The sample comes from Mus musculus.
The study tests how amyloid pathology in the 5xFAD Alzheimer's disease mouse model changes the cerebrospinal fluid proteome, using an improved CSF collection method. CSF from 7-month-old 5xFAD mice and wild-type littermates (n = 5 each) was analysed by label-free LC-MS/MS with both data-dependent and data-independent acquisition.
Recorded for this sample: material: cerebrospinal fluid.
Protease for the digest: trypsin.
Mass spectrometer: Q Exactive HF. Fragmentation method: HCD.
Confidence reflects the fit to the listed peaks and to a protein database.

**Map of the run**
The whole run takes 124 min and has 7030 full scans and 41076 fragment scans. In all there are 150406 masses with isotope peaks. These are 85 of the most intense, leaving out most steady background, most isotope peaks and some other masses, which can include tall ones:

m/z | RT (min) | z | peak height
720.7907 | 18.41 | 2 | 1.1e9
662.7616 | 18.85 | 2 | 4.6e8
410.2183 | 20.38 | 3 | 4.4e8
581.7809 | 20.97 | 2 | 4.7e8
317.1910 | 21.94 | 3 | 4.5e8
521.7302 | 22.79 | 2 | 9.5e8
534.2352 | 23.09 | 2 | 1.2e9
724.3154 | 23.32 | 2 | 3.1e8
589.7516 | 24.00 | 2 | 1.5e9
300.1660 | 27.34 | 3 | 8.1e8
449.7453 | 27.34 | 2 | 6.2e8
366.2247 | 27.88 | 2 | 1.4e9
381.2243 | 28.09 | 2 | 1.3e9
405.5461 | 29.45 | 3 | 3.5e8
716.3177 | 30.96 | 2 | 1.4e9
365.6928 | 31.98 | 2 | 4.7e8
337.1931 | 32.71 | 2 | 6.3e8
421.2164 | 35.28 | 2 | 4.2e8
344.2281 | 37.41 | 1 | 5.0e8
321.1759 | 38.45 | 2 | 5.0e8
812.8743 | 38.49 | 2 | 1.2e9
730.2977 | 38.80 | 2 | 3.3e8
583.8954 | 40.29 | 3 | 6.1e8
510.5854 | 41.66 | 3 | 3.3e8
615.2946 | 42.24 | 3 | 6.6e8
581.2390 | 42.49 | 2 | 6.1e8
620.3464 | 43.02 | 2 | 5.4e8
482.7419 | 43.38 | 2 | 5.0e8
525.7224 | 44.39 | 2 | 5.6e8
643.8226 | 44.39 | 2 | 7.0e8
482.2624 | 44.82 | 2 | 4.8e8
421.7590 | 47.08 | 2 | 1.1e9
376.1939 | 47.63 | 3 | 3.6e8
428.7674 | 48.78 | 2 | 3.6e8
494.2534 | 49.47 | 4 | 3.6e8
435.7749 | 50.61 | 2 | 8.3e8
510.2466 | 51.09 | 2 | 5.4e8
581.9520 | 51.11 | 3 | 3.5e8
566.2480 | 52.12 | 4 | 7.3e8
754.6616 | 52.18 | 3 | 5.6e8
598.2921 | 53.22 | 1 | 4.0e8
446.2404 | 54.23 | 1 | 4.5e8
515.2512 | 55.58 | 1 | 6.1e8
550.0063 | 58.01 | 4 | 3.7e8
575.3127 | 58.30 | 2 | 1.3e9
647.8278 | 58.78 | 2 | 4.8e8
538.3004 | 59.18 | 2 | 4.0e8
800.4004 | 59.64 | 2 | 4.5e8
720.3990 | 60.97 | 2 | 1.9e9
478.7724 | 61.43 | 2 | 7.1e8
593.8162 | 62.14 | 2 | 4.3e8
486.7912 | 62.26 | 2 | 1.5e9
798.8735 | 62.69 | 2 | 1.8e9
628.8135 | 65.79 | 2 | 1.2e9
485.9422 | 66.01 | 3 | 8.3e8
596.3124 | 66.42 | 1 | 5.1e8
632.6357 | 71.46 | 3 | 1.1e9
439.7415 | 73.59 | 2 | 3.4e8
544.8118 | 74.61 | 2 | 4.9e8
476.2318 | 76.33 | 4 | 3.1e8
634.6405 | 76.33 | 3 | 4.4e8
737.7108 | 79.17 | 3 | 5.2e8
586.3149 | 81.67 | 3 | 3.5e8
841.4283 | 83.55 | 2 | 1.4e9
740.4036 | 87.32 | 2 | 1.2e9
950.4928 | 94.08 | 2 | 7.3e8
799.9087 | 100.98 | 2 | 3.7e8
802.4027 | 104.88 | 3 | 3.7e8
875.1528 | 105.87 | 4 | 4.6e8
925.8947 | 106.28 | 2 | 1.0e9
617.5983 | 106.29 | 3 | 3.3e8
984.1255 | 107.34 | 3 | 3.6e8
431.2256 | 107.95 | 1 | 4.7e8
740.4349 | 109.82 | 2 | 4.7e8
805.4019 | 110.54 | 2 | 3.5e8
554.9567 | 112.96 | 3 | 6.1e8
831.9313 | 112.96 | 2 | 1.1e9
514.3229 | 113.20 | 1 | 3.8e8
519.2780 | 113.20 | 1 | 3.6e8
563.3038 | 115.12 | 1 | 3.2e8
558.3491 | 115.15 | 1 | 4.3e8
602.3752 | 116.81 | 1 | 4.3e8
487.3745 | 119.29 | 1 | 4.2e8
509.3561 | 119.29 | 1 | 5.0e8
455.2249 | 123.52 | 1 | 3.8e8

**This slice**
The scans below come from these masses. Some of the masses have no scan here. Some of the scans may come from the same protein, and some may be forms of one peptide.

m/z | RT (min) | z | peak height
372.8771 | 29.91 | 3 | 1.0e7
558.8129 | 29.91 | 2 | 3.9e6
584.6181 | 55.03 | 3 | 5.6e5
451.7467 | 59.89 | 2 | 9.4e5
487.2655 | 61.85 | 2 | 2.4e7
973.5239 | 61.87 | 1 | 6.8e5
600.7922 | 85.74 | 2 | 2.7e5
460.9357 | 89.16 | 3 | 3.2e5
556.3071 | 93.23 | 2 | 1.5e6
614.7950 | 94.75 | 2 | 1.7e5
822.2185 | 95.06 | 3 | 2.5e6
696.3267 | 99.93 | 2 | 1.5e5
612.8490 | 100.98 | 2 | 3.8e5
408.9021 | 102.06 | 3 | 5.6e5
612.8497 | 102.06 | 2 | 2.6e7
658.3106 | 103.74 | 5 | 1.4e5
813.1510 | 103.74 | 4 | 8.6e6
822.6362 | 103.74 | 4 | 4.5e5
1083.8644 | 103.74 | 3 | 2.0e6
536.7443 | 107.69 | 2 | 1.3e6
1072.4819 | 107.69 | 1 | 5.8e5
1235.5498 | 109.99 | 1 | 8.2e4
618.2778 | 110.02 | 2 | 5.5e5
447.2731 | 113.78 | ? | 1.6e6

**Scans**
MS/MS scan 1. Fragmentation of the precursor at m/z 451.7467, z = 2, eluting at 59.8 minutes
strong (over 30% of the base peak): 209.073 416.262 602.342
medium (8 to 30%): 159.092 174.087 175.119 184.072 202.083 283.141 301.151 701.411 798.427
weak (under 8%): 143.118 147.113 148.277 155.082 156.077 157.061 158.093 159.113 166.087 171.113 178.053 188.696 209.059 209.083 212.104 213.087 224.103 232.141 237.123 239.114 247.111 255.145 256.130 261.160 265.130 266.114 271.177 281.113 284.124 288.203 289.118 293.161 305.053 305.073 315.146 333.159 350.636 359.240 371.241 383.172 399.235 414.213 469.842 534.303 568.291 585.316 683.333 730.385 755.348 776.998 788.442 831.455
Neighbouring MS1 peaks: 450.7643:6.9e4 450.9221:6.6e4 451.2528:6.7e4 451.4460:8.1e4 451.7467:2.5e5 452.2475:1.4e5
Rank 1: NSVWGALR
Probability: 99%
Fragment annotation: 158.09 -> y1-NH3 | 159.09 -> immonium W | 174.09 -> a2 | 175.12 -> y1 | 184.07 -> b2-H2O | 202.08 -> b2 | 271.18 -> y2-NH3 | 283.14 -> b3-H2O | 284.12 -> b3-NH3 | 288.20 -> y2 | 293.16 -> y5-NH3 2+ | 301.15 -> b3 | 315.15 -> WGA internal | 359.24 -> y3 | 399.24 -> y4-NH3 | 414.21 -> VWGA internal | 416.26 -> y4 | 585.32 -> y5-NH3 | 602.34 -> y5 | 701.41 -> y6 | 788.44 -> y7

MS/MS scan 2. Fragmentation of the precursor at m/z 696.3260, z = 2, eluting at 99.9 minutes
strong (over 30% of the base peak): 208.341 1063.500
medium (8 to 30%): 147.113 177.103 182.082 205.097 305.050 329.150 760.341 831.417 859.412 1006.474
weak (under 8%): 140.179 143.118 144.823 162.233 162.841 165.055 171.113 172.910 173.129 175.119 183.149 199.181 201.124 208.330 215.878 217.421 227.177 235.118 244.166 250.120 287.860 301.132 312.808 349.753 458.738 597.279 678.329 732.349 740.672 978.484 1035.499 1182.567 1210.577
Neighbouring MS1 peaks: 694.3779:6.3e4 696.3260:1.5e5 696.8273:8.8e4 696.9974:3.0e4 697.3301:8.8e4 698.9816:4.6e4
Rank 1: RYYNYVFGFY
Probability: 99%
Fragment annotation: 182.08 -> y1 | 329.15 -> y2 | 597.28 -> b4 | 732.35 -> a5 | 760.34 -> b5 | 831.42 -> a6 | 859.41 -> b6 | 978.48 -> a7 | 1006.47 -> b7 | 1035.50 -> a8 | 1063.50 -> b8 | 1182.57 -> a9 | 1210.58 -> b9

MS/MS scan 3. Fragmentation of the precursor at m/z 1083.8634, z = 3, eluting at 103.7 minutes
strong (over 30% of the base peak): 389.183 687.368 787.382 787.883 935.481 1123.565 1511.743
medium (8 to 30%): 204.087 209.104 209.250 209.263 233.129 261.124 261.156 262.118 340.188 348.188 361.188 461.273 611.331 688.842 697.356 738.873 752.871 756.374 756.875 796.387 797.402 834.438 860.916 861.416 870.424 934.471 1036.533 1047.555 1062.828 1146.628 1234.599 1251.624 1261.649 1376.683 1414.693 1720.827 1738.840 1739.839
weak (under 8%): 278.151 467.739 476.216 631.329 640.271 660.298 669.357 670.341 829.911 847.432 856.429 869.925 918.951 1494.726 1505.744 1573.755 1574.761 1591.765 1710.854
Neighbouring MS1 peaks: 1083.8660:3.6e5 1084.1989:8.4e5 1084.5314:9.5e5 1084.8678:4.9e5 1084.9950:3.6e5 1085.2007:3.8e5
Rank 1: FNVLHWHIVDDQSFPYQSTTFPELSNK
Probability: 99%
Fragment annotation: 233.13 -> PY-CO internal | 261.12 -> PY internal | 261.16 -> y2 | 262.12 -> b2 | 340.19 -> PEL internal | 348.19 -> y3 | 361.19 -> b3 | 389.18 -> PYQ internal | 461.27 -> y4 | 467.74 -> b7 2+ | 476.22 -> PYQS internal | 611.33 -> b5 | 631.33 -> b10 2+ | 669.36 -> y6-H2O | 670.34 -> y6-NH3 | 687.37 -> y6 | 688.84 -> b11 2+ | 752.87 -> b12 2+ | 756.37 -> y13 2+ | 756.88 -> y13 2+ iso1 | 787.38 -> b13-H2O 2+ | 787.88 -> b13-H2O 2+ iso1 | 796.39 -> b13 2+ | 829.91 -> y14 2+ | 834.44 -> y7 | 860.92 -> b14-H2O 2+ | 861.42 -> b14-NH3 2+ | 869.93 -> b14 2+ | 870.42 -> b14 2+ iso1 | 934.47 -> b7 | 935.48 -> y8 | 1036.53 -> y9 | 1047.56 -> b8 | 1123.57 -> y10 | 1146.63 -> b9 | 1234.60 -> y11-NH3 | 1251.62 -> y11 | 1261.65 -> b10 | 1376.68 -> b11 | 1414.69 -> y12 | 1494.73 -> y25 2+ | 1511.74 -> y13 | 1573.76 -> b13-H2O | 1574.76 -> b13-H2O iso1 | 1591.77 -> b13 | 1720.83 -> b14-H2O | 1738.84 -> b14 | 1739.84 -> b14 iso1

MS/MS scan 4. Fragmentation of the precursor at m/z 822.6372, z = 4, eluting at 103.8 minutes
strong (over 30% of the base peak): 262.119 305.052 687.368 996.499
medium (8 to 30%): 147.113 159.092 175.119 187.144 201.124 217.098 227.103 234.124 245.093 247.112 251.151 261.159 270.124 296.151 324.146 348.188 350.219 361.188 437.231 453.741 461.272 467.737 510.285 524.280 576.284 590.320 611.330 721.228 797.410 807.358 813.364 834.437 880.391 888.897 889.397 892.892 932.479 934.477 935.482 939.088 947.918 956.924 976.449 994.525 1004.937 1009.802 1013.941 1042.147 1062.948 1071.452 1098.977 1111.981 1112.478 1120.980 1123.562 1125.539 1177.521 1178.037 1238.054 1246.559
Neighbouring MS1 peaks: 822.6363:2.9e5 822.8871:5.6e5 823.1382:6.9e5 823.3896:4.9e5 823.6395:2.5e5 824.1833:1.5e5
Against scan 3, the neutral mass is about 37.95 Da heavier. The peaks in common include that scan's b7 2+, y2, y3, y4, y6, y7, y8 and y10. Shifted by that mass, divided by the ion's charge: that scan's b14 2+ to 888.90.
Rank 1: FNVLHWHIVDDQSFPYQSTTFPELSNK plus a potassium ion in place of a proton (+37.956 Da), site not determined
Probability: 90%
Fragment annotation: 147.11 -> y1 | 159.09 -> immonium W | 201.12 -> LS internal | 227.10 -> PE internal | 234.12 -> a2 | 245.09 -> b2-NH3 | 251.15 -> LH internal | 261.16 -> y2 | 262.12 -> b2 | 296.15 -> HW-CO internal | 324.15 -> HW internal | 348.19 -> y3 | 350.22 -> VLH internal | 361.19 -> b3 | 437.23 -> LHW internal | 461.27 -> y4 | 467.74 -> b7 2+ | 524.28 -> b8 2+ | 590.32 -> y5 | 611.33 -> b5 | 687.37 -> y6 | 797.41 -> b6 | 834.44 -> y7 | 880.39 -> b14-NH3 2+ | 888.90 -> b14 2+ | 889.40 -> b14 2+ iso1 | 934.48 -> b7 | 935.48 -> y8 | 976.45 -> y24 3+ | 1004.94 -> y17-H2O 2+ | 1009.80 -> b25 3+ | 1013.94 -> y17 2+ | 1062.95 -> y18-NH3 2+ | 1071.45 -> y18 2+ | 1111.98 -> y19-H2O 2+ | 1112.48 -> y19-NH3 2+ | 1120.98 -> y19 2+ | 1123.56 -> y10 | 1177.52 -> y20 2+

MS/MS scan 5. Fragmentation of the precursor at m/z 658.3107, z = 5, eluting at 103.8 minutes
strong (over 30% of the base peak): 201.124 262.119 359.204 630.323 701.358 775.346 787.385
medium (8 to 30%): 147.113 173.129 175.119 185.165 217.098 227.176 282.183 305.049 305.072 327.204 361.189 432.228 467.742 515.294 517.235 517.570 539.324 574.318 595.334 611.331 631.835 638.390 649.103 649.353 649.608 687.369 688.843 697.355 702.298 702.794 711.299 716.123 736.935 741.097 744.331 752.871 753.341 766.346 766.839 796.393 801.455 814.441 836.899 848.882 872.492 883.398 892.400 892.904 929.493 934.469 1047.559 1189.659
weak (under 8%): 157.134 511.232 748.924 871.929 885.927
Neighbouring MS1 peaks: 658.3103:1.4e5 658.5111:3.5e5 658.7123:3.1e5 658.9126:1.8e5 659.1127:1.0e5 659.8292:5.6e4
Rank 1: FNVLHWHIVDDQSFPYQSTTFPELSNK + a calcium ion in place of two protons (+37.947 Da) (site open)
Probability: 40%
Fragment annotation: 147.11 -> y1 | 262.12 -> b2 | 327.20 -> NVL internal | 361.19 -> b3 | 467.74 -> b7 2+ | 611.33 -> b5 | 688.84 -> b11 2+ | 752.87 -> b12 2+ | 766.35 -> y13-H2O 2+ | 766.84 -> y13-NH3 2+ | 775.35 -> y13 2+ | 787.39 -> b13-H2O 2+ | 796.39 -> b13 2+ | 848.88 -> y14 2+ | 883.40 -> y15-H2O 2+ | 892.40 -> y15 2+ | 892.90 -> y15 2+ iso1 | 934.47 -> b7 | 1047.56 -> b8

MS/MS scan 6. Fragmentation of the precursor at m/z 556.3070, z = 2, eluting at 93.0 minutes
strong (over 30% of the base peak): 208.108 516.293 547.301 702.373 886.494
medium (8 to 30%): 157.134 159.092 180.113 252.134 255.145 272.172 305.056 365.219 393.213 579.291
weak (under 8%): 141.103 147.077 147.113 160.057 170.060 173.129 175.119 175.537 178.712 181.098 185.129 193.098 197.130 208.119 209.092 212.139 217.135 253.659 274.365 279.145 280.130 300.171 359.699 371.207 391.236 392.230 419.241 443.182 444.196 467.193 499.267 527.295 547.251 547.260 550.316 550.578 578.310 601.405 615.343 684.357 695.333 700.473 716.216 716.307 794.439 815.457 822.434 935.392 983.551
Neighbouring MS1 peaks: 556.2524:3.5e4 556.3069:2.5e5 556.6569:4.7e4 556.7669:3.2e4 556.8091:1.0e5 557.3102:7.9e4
Rank 1: QPALWPFPR
Probability: 99%
Fragment annotation: 157.13 -> AL-CO internal | 159.09 -> immonium W | 175.12 -> y1 | 185.13 -> AL internal | 208.11 -> b2-H2O | 209.09 -> b2-NH3 | 255.15 -> y2-NH3 | 272.17 -> y2 | 279.15 -> b3-H2O | 280.13 -> b3-NH3 | 300.17 -> LW internal | 371.21 -> ALW internal | 392.23 -> b4-H2O | 393.21 -> b4-NH3 | 419.24 -> y3 | 499.27 -> y4-NH3 | 516.29 -> y4 | 547.30 -> precursor-H2O 2+ | 578.31 -> b5-H2O | 579.29 -> b5-NH3 | 702.37 -> y5 | 815.46 -> y6 | 822.43 -> b7-H2O | 886.49 -> y7 | 983.55 -> y8

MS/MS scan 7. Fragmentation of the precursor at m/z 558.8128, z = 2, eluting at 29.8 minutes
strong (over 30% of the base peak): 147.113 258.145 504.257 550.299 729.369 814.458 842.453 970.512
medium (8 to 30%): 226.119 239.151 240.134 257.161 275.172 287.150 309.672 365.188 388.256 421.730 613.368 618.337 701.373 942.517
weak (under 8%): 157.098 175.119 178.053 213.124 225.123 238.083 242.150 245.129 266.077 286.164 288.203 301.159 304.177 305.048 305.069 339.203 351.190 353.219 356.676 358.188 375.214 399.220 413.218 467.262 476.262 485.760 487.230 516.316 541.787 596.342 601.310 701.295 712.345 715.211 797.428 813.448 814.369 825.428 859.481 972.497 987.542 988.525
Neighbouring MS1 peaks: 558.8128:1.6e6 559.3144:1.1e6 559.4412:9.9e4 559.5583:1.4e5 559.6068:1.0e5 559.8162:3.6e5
Rank 1: FRAEPQLQK
Probability: 99%
Fragment annotation: 147.11 -> y1 | 226.12 -> PQ internal | 242.15 -> QL internal | 257.16 -> y2-H2O | 258.15 -> y2-NH3 | 275.17 -> y2 | 286.16 -> b2-H2O | 287.15 -> b2-NH3 | 301.16 -> b5 2+ | 304.18 -> b2 | 339.20 -> PQL internal | 356.68 -> b6-NH3 2+ | 358.19 -> b3-NH3 | 365.19 -> b6 2+ | 375.21 -> b3 | 388.26 -> y3 | 413.22 -> b7-NH3 2+ | 421.73 -> b7 2+ | 467.26 -> PQLQ internal | 476.26 -> a4 | 485.76 -> b8 2+ | 487.23 -> b4-NH3 | 504.26 -> b4 | 516.32 -> y4 | 550.30 -> precursor-NH3 2+ | 596.34 -> y5-NH3 | 601.31 -> b5 | 613.37 -> y5 | 701.37 -> a6 | 712.35 -> b6-NH3 | 729.37 -> b6 | 813.45 -> y7 | 814.46 -> a7 | 825.43 -> b7-NH3 | 842.45 -> b7 | 942.52 -> a8 | 970.51 -> b8

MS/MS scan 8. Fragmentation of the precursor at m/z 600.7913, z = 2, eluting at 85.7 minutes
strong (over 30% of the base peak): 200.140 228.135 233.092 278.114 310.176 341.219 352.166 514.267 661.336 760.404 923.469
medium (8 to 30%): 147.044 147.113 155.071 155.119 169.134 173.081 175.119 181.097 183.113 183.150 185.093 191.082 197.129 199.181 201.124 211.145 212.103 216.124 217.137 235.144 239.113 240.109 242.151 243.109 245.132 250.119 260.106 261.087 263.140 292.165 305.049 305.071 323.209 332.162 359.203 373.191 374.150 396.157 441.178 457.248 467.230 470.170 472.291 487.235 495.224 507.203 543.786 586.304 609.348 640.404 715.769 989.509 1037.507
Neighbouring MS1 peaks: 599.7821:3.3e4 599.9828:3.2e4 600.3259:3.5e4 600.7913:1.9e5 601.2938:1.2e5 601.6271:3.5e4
Rank 1: YNYVFGFYK
Probability: 99%
Fragment annotation: 147.11 -> y1 | 250.12 -> a2 | 260.11 -> b2-H2O | 261.09 -> b2-NH3 | 278.11 -> b2 | 292.17 -> y2-H2O | 310.18 -> y2 | 352.17 -> FGF internal | 441.18 -> b3 | 457.25 -> y3 | 467.23 -> YVFG internal | 514.27 -> y4 | 661.34 -> y5 | 760.40 -> y6 | 923.47 -> y7 | 1037.51 -> y8

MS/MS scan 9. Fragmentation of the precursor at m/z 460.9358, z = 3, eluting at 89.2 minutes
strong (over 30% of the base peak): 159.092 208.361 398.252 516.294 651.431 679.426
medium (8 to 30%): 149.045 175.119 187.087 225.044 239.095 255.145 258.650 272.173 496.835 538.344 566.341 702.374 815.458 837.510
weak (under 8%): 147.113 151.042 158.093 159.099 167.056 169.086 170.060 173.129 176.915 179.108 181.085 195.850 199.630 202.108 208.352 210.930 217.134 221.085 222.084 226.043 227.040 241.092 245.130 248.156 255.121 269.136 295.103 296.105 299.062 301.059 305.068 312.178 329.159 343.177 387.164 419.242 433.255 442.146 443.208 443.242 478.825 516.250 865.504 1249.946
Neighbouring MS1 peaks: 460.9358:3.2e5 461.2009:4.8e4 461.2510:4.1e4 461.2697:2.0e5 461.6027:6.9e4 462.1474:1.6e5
Against scan 6, the neutral mass is about 269.19 Da heavier. The peaks in common include that scan's y1, y2, y3, y4, y5 and y6.
Rank 1: RLQPALWPFPR
Probability: 99%
Fragment annotation: 158.09 -> y1-NH3 | 159.09 -> immonium W | 175.12 -> y1 | 199.63 -> b3 2+ | 217.13 -> PF-CO internal | 245.13 -> PF internal | 248.16 -> b4 2+ | 255.15 -> y2-NH3 | 258.65 -> y4 2+ | 272.17 -> y2 | 343.18 -> y5-NH3 2+ | 398.25 -> b3 | 419.24 -> y3 | 433.26 -> b7 2+ | 516.29 -> y4 | 538.34 -> a5 | 566.34 -> b5 | 651.43 -> a6 | 679.43 -> b6 | 702.37 -> y5 | 815.46 -> y6 | 837.51 -> a7 | 865.50 -> b7

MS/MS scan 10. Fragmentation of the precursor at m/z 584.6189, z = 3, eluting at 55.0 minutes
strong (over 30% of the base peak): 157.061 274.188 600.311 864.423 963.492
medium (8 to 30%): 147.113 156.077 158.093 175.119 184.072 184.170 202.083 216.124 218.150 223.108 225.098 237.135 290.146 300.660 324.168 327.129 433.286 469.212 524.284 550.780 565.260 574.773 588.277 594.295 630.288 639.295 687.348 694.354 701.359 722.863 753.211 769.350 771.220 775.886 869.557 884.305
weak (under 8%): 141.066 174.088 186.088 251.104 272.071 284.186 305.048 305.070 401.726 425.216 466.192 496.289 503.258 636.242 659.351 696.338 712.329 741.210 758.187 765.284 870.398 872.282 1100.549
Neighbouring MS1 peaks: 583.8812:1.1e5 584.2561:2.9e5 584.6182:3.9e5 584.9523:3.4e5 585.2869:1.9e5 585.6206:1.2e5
Rank 1: (+57.02)-GSYSLSHVYTPNDVR
Probability: 70%
Fragment annotation: 158.09 -> y1-NH3 | 174.09 -> a2 | 175.12 -> y1 | 184.07 -> b2-H2O | 202.08 -> b2 | 223.11 -> SY-CO internal | 225.10 -> SH internal | 237.14 -> HV internal | 251.10 -> SY internal | 274.19 -> y2 | 300.66 -> y5 2+ | 324.17 -> SHV internal | 327.13 -> PND internal | 425.22 -> SLSH internal | 503.26 -> y4 | 550.78 -> y9 2+ | 565.26 -> b5 | 594.30 -> y10 2+ | 600.31 -> y5 | 694.35 -> y12 2+ | 701.36 -> y6 | 775.89 -> y13 2+ | 864.42 -> y7 | 963.49 -> y8 | 1100.55 -> y9

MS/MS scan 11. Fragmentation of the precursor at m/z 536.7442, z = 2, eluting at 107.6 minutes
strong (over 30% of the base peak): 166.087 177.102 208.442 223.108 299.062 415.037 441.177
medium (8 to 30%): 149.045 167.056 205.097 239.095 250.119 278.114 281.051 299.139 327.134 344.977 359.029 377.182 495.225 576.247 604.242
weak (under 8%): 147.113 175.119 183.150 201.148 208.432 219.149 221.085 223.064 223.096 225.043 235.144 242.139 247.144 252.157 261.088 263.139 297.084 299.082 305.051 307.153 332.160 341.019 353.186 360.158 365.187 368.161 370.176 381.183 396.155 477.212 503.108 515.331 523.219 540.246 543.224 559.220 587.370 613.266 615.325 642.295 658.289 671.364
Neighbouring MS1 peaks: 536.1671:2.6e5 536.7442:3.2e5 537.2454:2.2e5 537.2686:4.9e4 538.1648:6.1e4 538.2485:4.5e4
Rank 1: YYNYVFGF
Probability: 99%
Fragment annotation: 166.09 -> y1 | 205.10 -> y2-H2O | 223.11 -> y2 | 299.14 -> a2 | 327.13 -> b2 | 370.18 -> y3 | 377.18 -> NYV internal | 441.18 -> b3 | 540.25 -> YNYV internal | 576.25 -> a4 | 604.24 -> b4

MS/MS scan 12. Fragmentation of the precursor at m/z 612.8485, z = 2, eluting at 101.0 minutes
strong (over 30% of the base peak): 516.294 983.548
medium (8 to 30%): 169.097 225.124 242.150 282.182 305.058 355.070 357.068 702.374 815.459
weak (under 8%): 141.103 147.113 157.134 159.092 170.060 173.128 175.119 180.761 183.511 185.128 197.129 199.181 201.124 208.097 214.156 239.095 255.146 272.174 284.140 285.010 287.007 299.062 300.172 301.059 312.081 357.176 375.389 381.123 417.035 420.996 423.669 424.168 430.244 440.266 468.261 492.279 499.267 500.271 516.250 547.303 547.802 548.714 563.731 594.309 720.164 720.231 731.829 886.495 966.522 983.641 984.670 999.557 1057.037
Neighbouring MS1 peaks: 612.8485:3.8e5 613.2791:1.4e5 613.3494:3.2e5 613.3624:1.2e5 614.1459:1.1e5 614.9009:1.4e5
Against scan 6, the neutral mass is about 113.08 Da heavier. Recurring here: that scan's y1, y2, y4, y5, y6, y7 and y8.
Rank 1: LQPALWPFPR
Probability: 99%
Fragment annotation: 141.10 -> PA-CO internal | 157.13 -> AL-CO internal | 159.09 -> immonium W | 169.10 -> PA internal | 175.12 -> y1 | 185.13 -> AL internal | 214.16 -> a2 | 225.12 -> b2-NH3 | 242.15 -> b2 | 255.15 -> y2-NH3 | 272.17 -> y2 | 282.18 -> PAL internal | 284.14 -> WP internal | 300.17 -> LW internal | 468.26 -> PALW internal | 492.28 -> y8 2+ | 499.27 -> y4-NH3 | 516.29 -> y4 | 702.37 -> y5 | 815.46 -> y6 | 886.50 -> y7 | 966.52 -> y8-NH3 | 983.55 -> y8

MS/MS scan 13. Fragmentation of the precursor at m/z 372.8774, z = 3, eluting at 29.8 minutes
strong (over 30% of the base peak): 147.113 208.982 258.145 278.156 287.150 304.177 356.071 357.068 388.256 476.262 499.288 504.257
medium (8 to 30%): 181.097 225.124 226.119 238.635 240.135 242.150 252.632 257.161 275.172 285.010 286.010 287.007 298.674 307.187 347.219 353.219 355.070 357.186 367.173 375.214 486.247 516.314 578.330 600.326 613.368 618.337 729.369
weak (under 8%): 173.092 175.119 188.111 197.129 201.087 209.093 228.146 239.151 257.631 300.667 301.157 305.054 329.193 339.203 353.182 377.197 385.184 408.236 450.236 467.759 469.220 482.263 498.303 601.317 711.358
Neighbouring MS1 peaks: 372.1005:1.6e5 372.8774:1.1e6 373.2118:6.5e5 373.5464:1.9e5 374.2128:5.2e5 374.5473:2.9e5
Same neutral mass as scan 7, in a different charge state and at about the same time. Recurring here: that scan's b4, b5 2+, b6, y1, y2, y3, y4 and y5.
Rank 1: FRAEPQLQK
Probability: 99%
Fragment annotation: 147.11 -> y1 | 173.09 -> AE-CO internal | 188.11 -> b3 2+ | 201.09 -> AE internal | 226.12 -> PQ internal | 228.15 -> RA internal | 242.15 -> QL internal | 252.63 -> b4 2+ | 257.16 -> y2-H2O | 258.15 -> y2-NH3 | 275.17 -> y2 | 287.15 -> b2-NH3 | 298.67 -> y5-NH3 2+ | 301.16 -> b5 2+ | 304.18 -> b2 | 307.19 -> y5 2+ | 339.20 -> PQL internal | 347.22 -> a3 | 357.19 -> RAE internal | 375.21 -> b3 | 388.26 -> y3 | 476.26 -> a4 | 486.25 -> b4-H2O | 498.30 -> y4-H2O | 499.29 -> y4-NH3 | 504.26 -> b4 | 516.31 -> y4 | 613.37 -> y5 | 711.36 -> b6-H2O | 729.37 -> b6

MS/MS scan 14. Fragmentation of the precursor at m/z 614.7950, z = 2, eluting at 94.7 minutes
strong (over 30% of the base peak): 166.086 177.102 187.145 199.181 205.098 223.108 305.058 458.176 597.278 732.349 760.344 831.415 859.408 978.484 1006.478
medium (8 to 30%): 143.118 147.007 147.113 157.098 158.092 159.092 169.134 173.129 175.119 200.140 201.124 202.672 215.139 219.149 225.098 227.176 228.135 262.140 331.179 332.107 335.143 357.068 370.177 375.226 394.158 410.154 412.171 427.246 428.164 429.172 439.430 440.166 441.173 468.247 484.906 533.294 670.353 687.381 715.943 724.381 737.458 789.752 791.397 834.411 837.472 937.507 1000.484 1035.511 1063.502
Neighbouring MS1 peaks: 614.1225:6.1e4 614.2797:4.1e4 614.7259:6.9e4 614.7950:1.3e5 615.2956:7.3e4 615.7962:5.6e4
Compared with scan 11, the neutral mass is about 156.10 Da heavier. Shared peaks include that scan's y1, y2 and y3. Moved by the same mass: scan 11's b3 to 597.28 (b4 here), b4 to 760.34 (b5 here).
Rank 1: RYYNYVFGF
Probability: 99%
Fragment annotation: 166.09 -> y1 | 205.10 -> y2-H2O | 223.11 -> y2 | 370.18 -> y3 | 597.28 -> b4 | 732.35 -> a5 | 760.34 -> b5 | 831.42 -> a6 | 859.41 -> b6 | 978.48 -> a7 | 1006.48 -> b7 | 1035.51 -> a8 | 1063.50 -> b8

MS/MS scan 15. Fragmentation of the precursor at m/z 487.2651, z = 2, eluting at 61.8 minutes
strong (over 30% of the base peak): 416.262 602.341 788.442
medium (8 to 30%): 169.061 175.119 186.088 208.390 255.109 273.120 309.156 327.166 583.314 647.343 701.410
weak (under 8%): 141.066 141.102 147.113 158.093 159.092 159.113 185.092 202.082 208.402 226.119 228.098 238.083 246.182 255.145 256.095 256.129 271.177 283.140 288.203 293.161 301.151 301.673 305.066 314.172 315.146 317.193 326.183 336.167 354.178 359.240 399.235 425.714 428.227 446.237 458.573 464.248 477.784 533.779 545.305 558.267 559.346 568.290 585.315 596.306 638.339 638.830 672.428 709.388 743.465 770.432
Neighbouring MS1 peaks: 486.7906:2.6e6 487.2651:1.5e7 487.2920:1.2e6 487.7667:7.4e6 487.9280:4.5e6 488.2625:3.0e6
Relative to scan 1, the neutral mass is about 71.04 Da heavier. Recurring here: that scan's y1, y2, y3, y4, y5, y6 and y7. Shifted by that mass: scan 1's b2 to 273.12 (b3 here).
Rank 1: ANSVWGALR
Probability: 99%
Fragment annotation: 158.09 -> a2 | 159.09 -> immonium W | 169.06 -> b2-NH3 | 175.12 -> y1 | 186.09 -> b2 | 202.08 -> NS internal | 255.11 -> b3-H2O | 256.10 -> b3-NH3 | 271.18 -> y2-NH3 | 273.12 -> b3 | 288.20 -> y2 | 293.16 -> y5-NH3 2+ | 301.67 -> y5 2+ | 315.15 -> WGA internal | 354.18 -> b4-H2O | 359.24 -> y3 | 399.24 -> y4-NH3 | 416.26 -> y4 | 428.23 -> WGAL internal | 558.27 -> b5 | 585.32 -> y5-NH3 | 602.34 -> y5 | 701.41 -> y6 | 770.43 -> y7-H2O | 788.44 -> y7
Probable co-eluting peptide: QTALAELVK, charge 2, m/z 486.79; its peaks: 147.11 -> y1 | 246.18 -> y2 | 301.15 -> b3 | 559.35 -> y5 | 672.43 -> y6 | 743.47 -> y7

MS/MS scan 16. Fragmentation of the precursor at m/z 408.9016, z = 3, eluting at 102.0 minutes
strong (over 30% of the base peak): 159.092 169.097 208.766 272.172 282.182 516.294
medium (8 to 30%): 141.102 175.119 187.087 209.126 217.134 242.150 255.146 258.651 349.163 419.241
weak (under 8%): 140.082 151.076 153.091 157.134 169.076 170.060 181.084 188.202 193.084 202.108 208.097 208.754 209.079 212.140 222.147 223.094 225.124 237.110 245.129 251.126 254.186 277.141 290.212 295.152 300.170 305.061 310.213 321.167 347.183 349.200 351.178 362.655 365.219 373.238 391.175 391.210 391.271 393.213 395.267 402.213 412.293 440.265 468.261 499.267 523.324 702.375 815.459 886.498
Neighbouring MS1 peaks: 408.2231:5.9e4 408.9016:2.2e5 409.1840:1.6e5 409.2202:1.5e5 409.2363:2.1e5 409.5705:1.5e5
The same neutral mass as scan 12, at another charge. Shared peaks include that scan's b2, y1, y2, y4, y5, y6 and y7.
Rank 1: LQPALWPFPR
Probability: 99%
Fragment annotation: 141.10 -> PA-CO internal | 159.09 -> immonium W | 169.10 -> PA internal | 175.12 -> y1 | 217.13 -> PF-CO internal | 225.12 -> b2-NH3 | 242.15 -> b2 | 245.13 -> PF internal | 255.15 -> y2-NH3 | 258.65 -> y4 2+ | 272.17 -> y2 | 282.18 -> PAL internal | 300.17 -> LW internal | 393.21 -> b4-NH3 | 402.21 -> y3-NH3 | 419.24 -> y3 | 468.26 -> PALW internal | 499.27 -> y4-NH3 | 516.29 -> y4 | 523.32 -> b5 | 702.38 -> y5 | 815.46 -> y6 | 886.50 -> y7

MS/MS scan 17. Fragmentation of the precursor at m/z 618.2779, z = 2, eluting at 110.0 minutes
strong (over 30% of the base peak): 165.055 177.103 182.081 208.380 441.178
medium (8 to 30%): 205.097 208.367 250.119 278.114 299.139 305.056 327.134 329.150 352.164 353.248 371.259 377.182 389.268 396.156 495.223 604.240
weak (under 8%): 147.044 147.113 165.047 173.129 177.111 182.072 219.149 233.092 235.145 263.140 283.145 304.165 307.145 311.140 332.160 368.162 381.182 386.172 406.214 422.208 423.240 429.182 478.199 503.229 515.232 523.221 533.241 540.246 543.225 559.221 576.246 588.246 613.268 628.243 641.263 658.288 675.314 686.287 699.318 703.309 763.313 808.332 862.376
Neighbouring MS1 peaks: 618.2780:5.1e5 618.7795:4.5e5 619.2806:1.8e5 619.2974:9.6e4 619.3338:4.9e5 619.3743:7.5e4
Compared with scan 2, this peptide measures about 156.10 Da lighter. Shared peaks include scan 2's y1 and y2. Shifted by that mass: scan 2's b4 to 441.18 (b3 here), b5 to 604.24 (b4 here), b6 to 703.31 (b5 here).
Rank 1: YYNYVFGFY
Probability: 99%
Fragment annotation: 182.08 -> y1 | 299.14 -> a2 | 304.17 -> VFG internal | 311.14 -> y2-H2O | 327.13 -> b2 | 329.15 -> y2 | 352.16 -> FGF internal | 368.16 -> y3-H2O | 377.18 -> NYV internal | 386.17 -> y3 | 441.18 -> b3 | 515.23 -> y4-H2O | 533.24 -> y4 | 540.25 -> YNYV internal | 576.25 -> a4 | 604.24 -> b4 | 675.31 -> a5 | 686.29 -> b5-NH3 | 703.31 -> b5

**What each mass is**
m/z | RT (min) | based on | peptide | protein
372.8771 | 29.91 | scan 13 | FRAEPQLQK | Hexb
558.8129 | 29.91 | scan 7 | FRAEPQLQK | Hexb
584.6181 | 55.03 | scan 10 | (+57.02)-GSYSLSHVYTPNDVR (uncertain) | Hexb, if the peptide is right
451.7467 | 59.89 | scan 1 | NSVWGALR | Hexb
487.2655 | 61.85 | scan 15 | ANSVWGALR | Hexb
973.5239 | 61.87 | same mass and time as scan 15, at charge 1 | ANSVWGALR | Hexb
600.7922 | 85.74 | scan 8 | YNYVFGFYK | Hexb
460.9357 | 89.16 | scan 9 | RLQPALWPFPR | Hexb
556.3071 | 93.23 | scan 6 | QPALWPFPR | Hexb
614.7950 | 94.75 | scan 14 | RYYNYVFGF | Hexb
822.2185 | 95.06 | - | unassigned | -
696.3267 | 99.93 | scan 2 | RYYNYVFGFY | Hexb
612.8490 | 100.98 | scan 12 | LQPALWPFPR | Hexb
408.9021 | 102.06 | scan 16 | LQPALWPFPR | Hexb
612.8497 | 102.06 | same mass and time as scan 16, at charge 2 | LQPALWPFPR | Hexb
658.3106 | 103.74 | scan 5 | FNVLHWHIVDDQSFPYQSTTFPELSNK, carrying a calcium ion in place of two protons (+37.947 Da) at an undetermined site (only a guess) | Hexb, if the peptide is right
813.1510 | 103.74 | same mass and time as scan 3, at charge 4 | FNVLHWHIVDDQSFPYQSTTFPELSNK | Hexb
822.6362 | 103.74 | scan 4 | FNVLHWHIVDDQSFPYQSTTFPELSNK with a potassium ion in place of a proton (+37.956 Da); the site is not settled | Hexb
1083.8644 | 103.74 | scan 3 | FNVLHWHIVDDQSFPYQSTTFPELSNK | Hexb
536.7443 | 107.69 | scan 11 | YYNYVFGF | Hexb
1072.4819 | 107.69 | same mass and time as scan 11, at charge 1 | YYNYVFGF | Hexb
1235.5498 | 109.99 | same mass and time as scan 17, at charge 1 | YYNYVFGFY | Hexb
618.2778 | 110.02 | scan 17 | YYNYVFGFY | Hexb
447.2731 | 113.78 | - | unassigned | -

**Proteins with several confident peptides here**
- Scans 1, 2, 3, 4, 6, 7, 8, 9, 11, 12, 13, 14, 15, 16 and 17: 12 peptides of Beta-hexosaminidase subunit beta (Hexb, P20060). These scans cover residues 30-40, 79-89, 97-105, 141-149 and 210-236 of its 536 residues. Scans 5 and 10 may belong here too.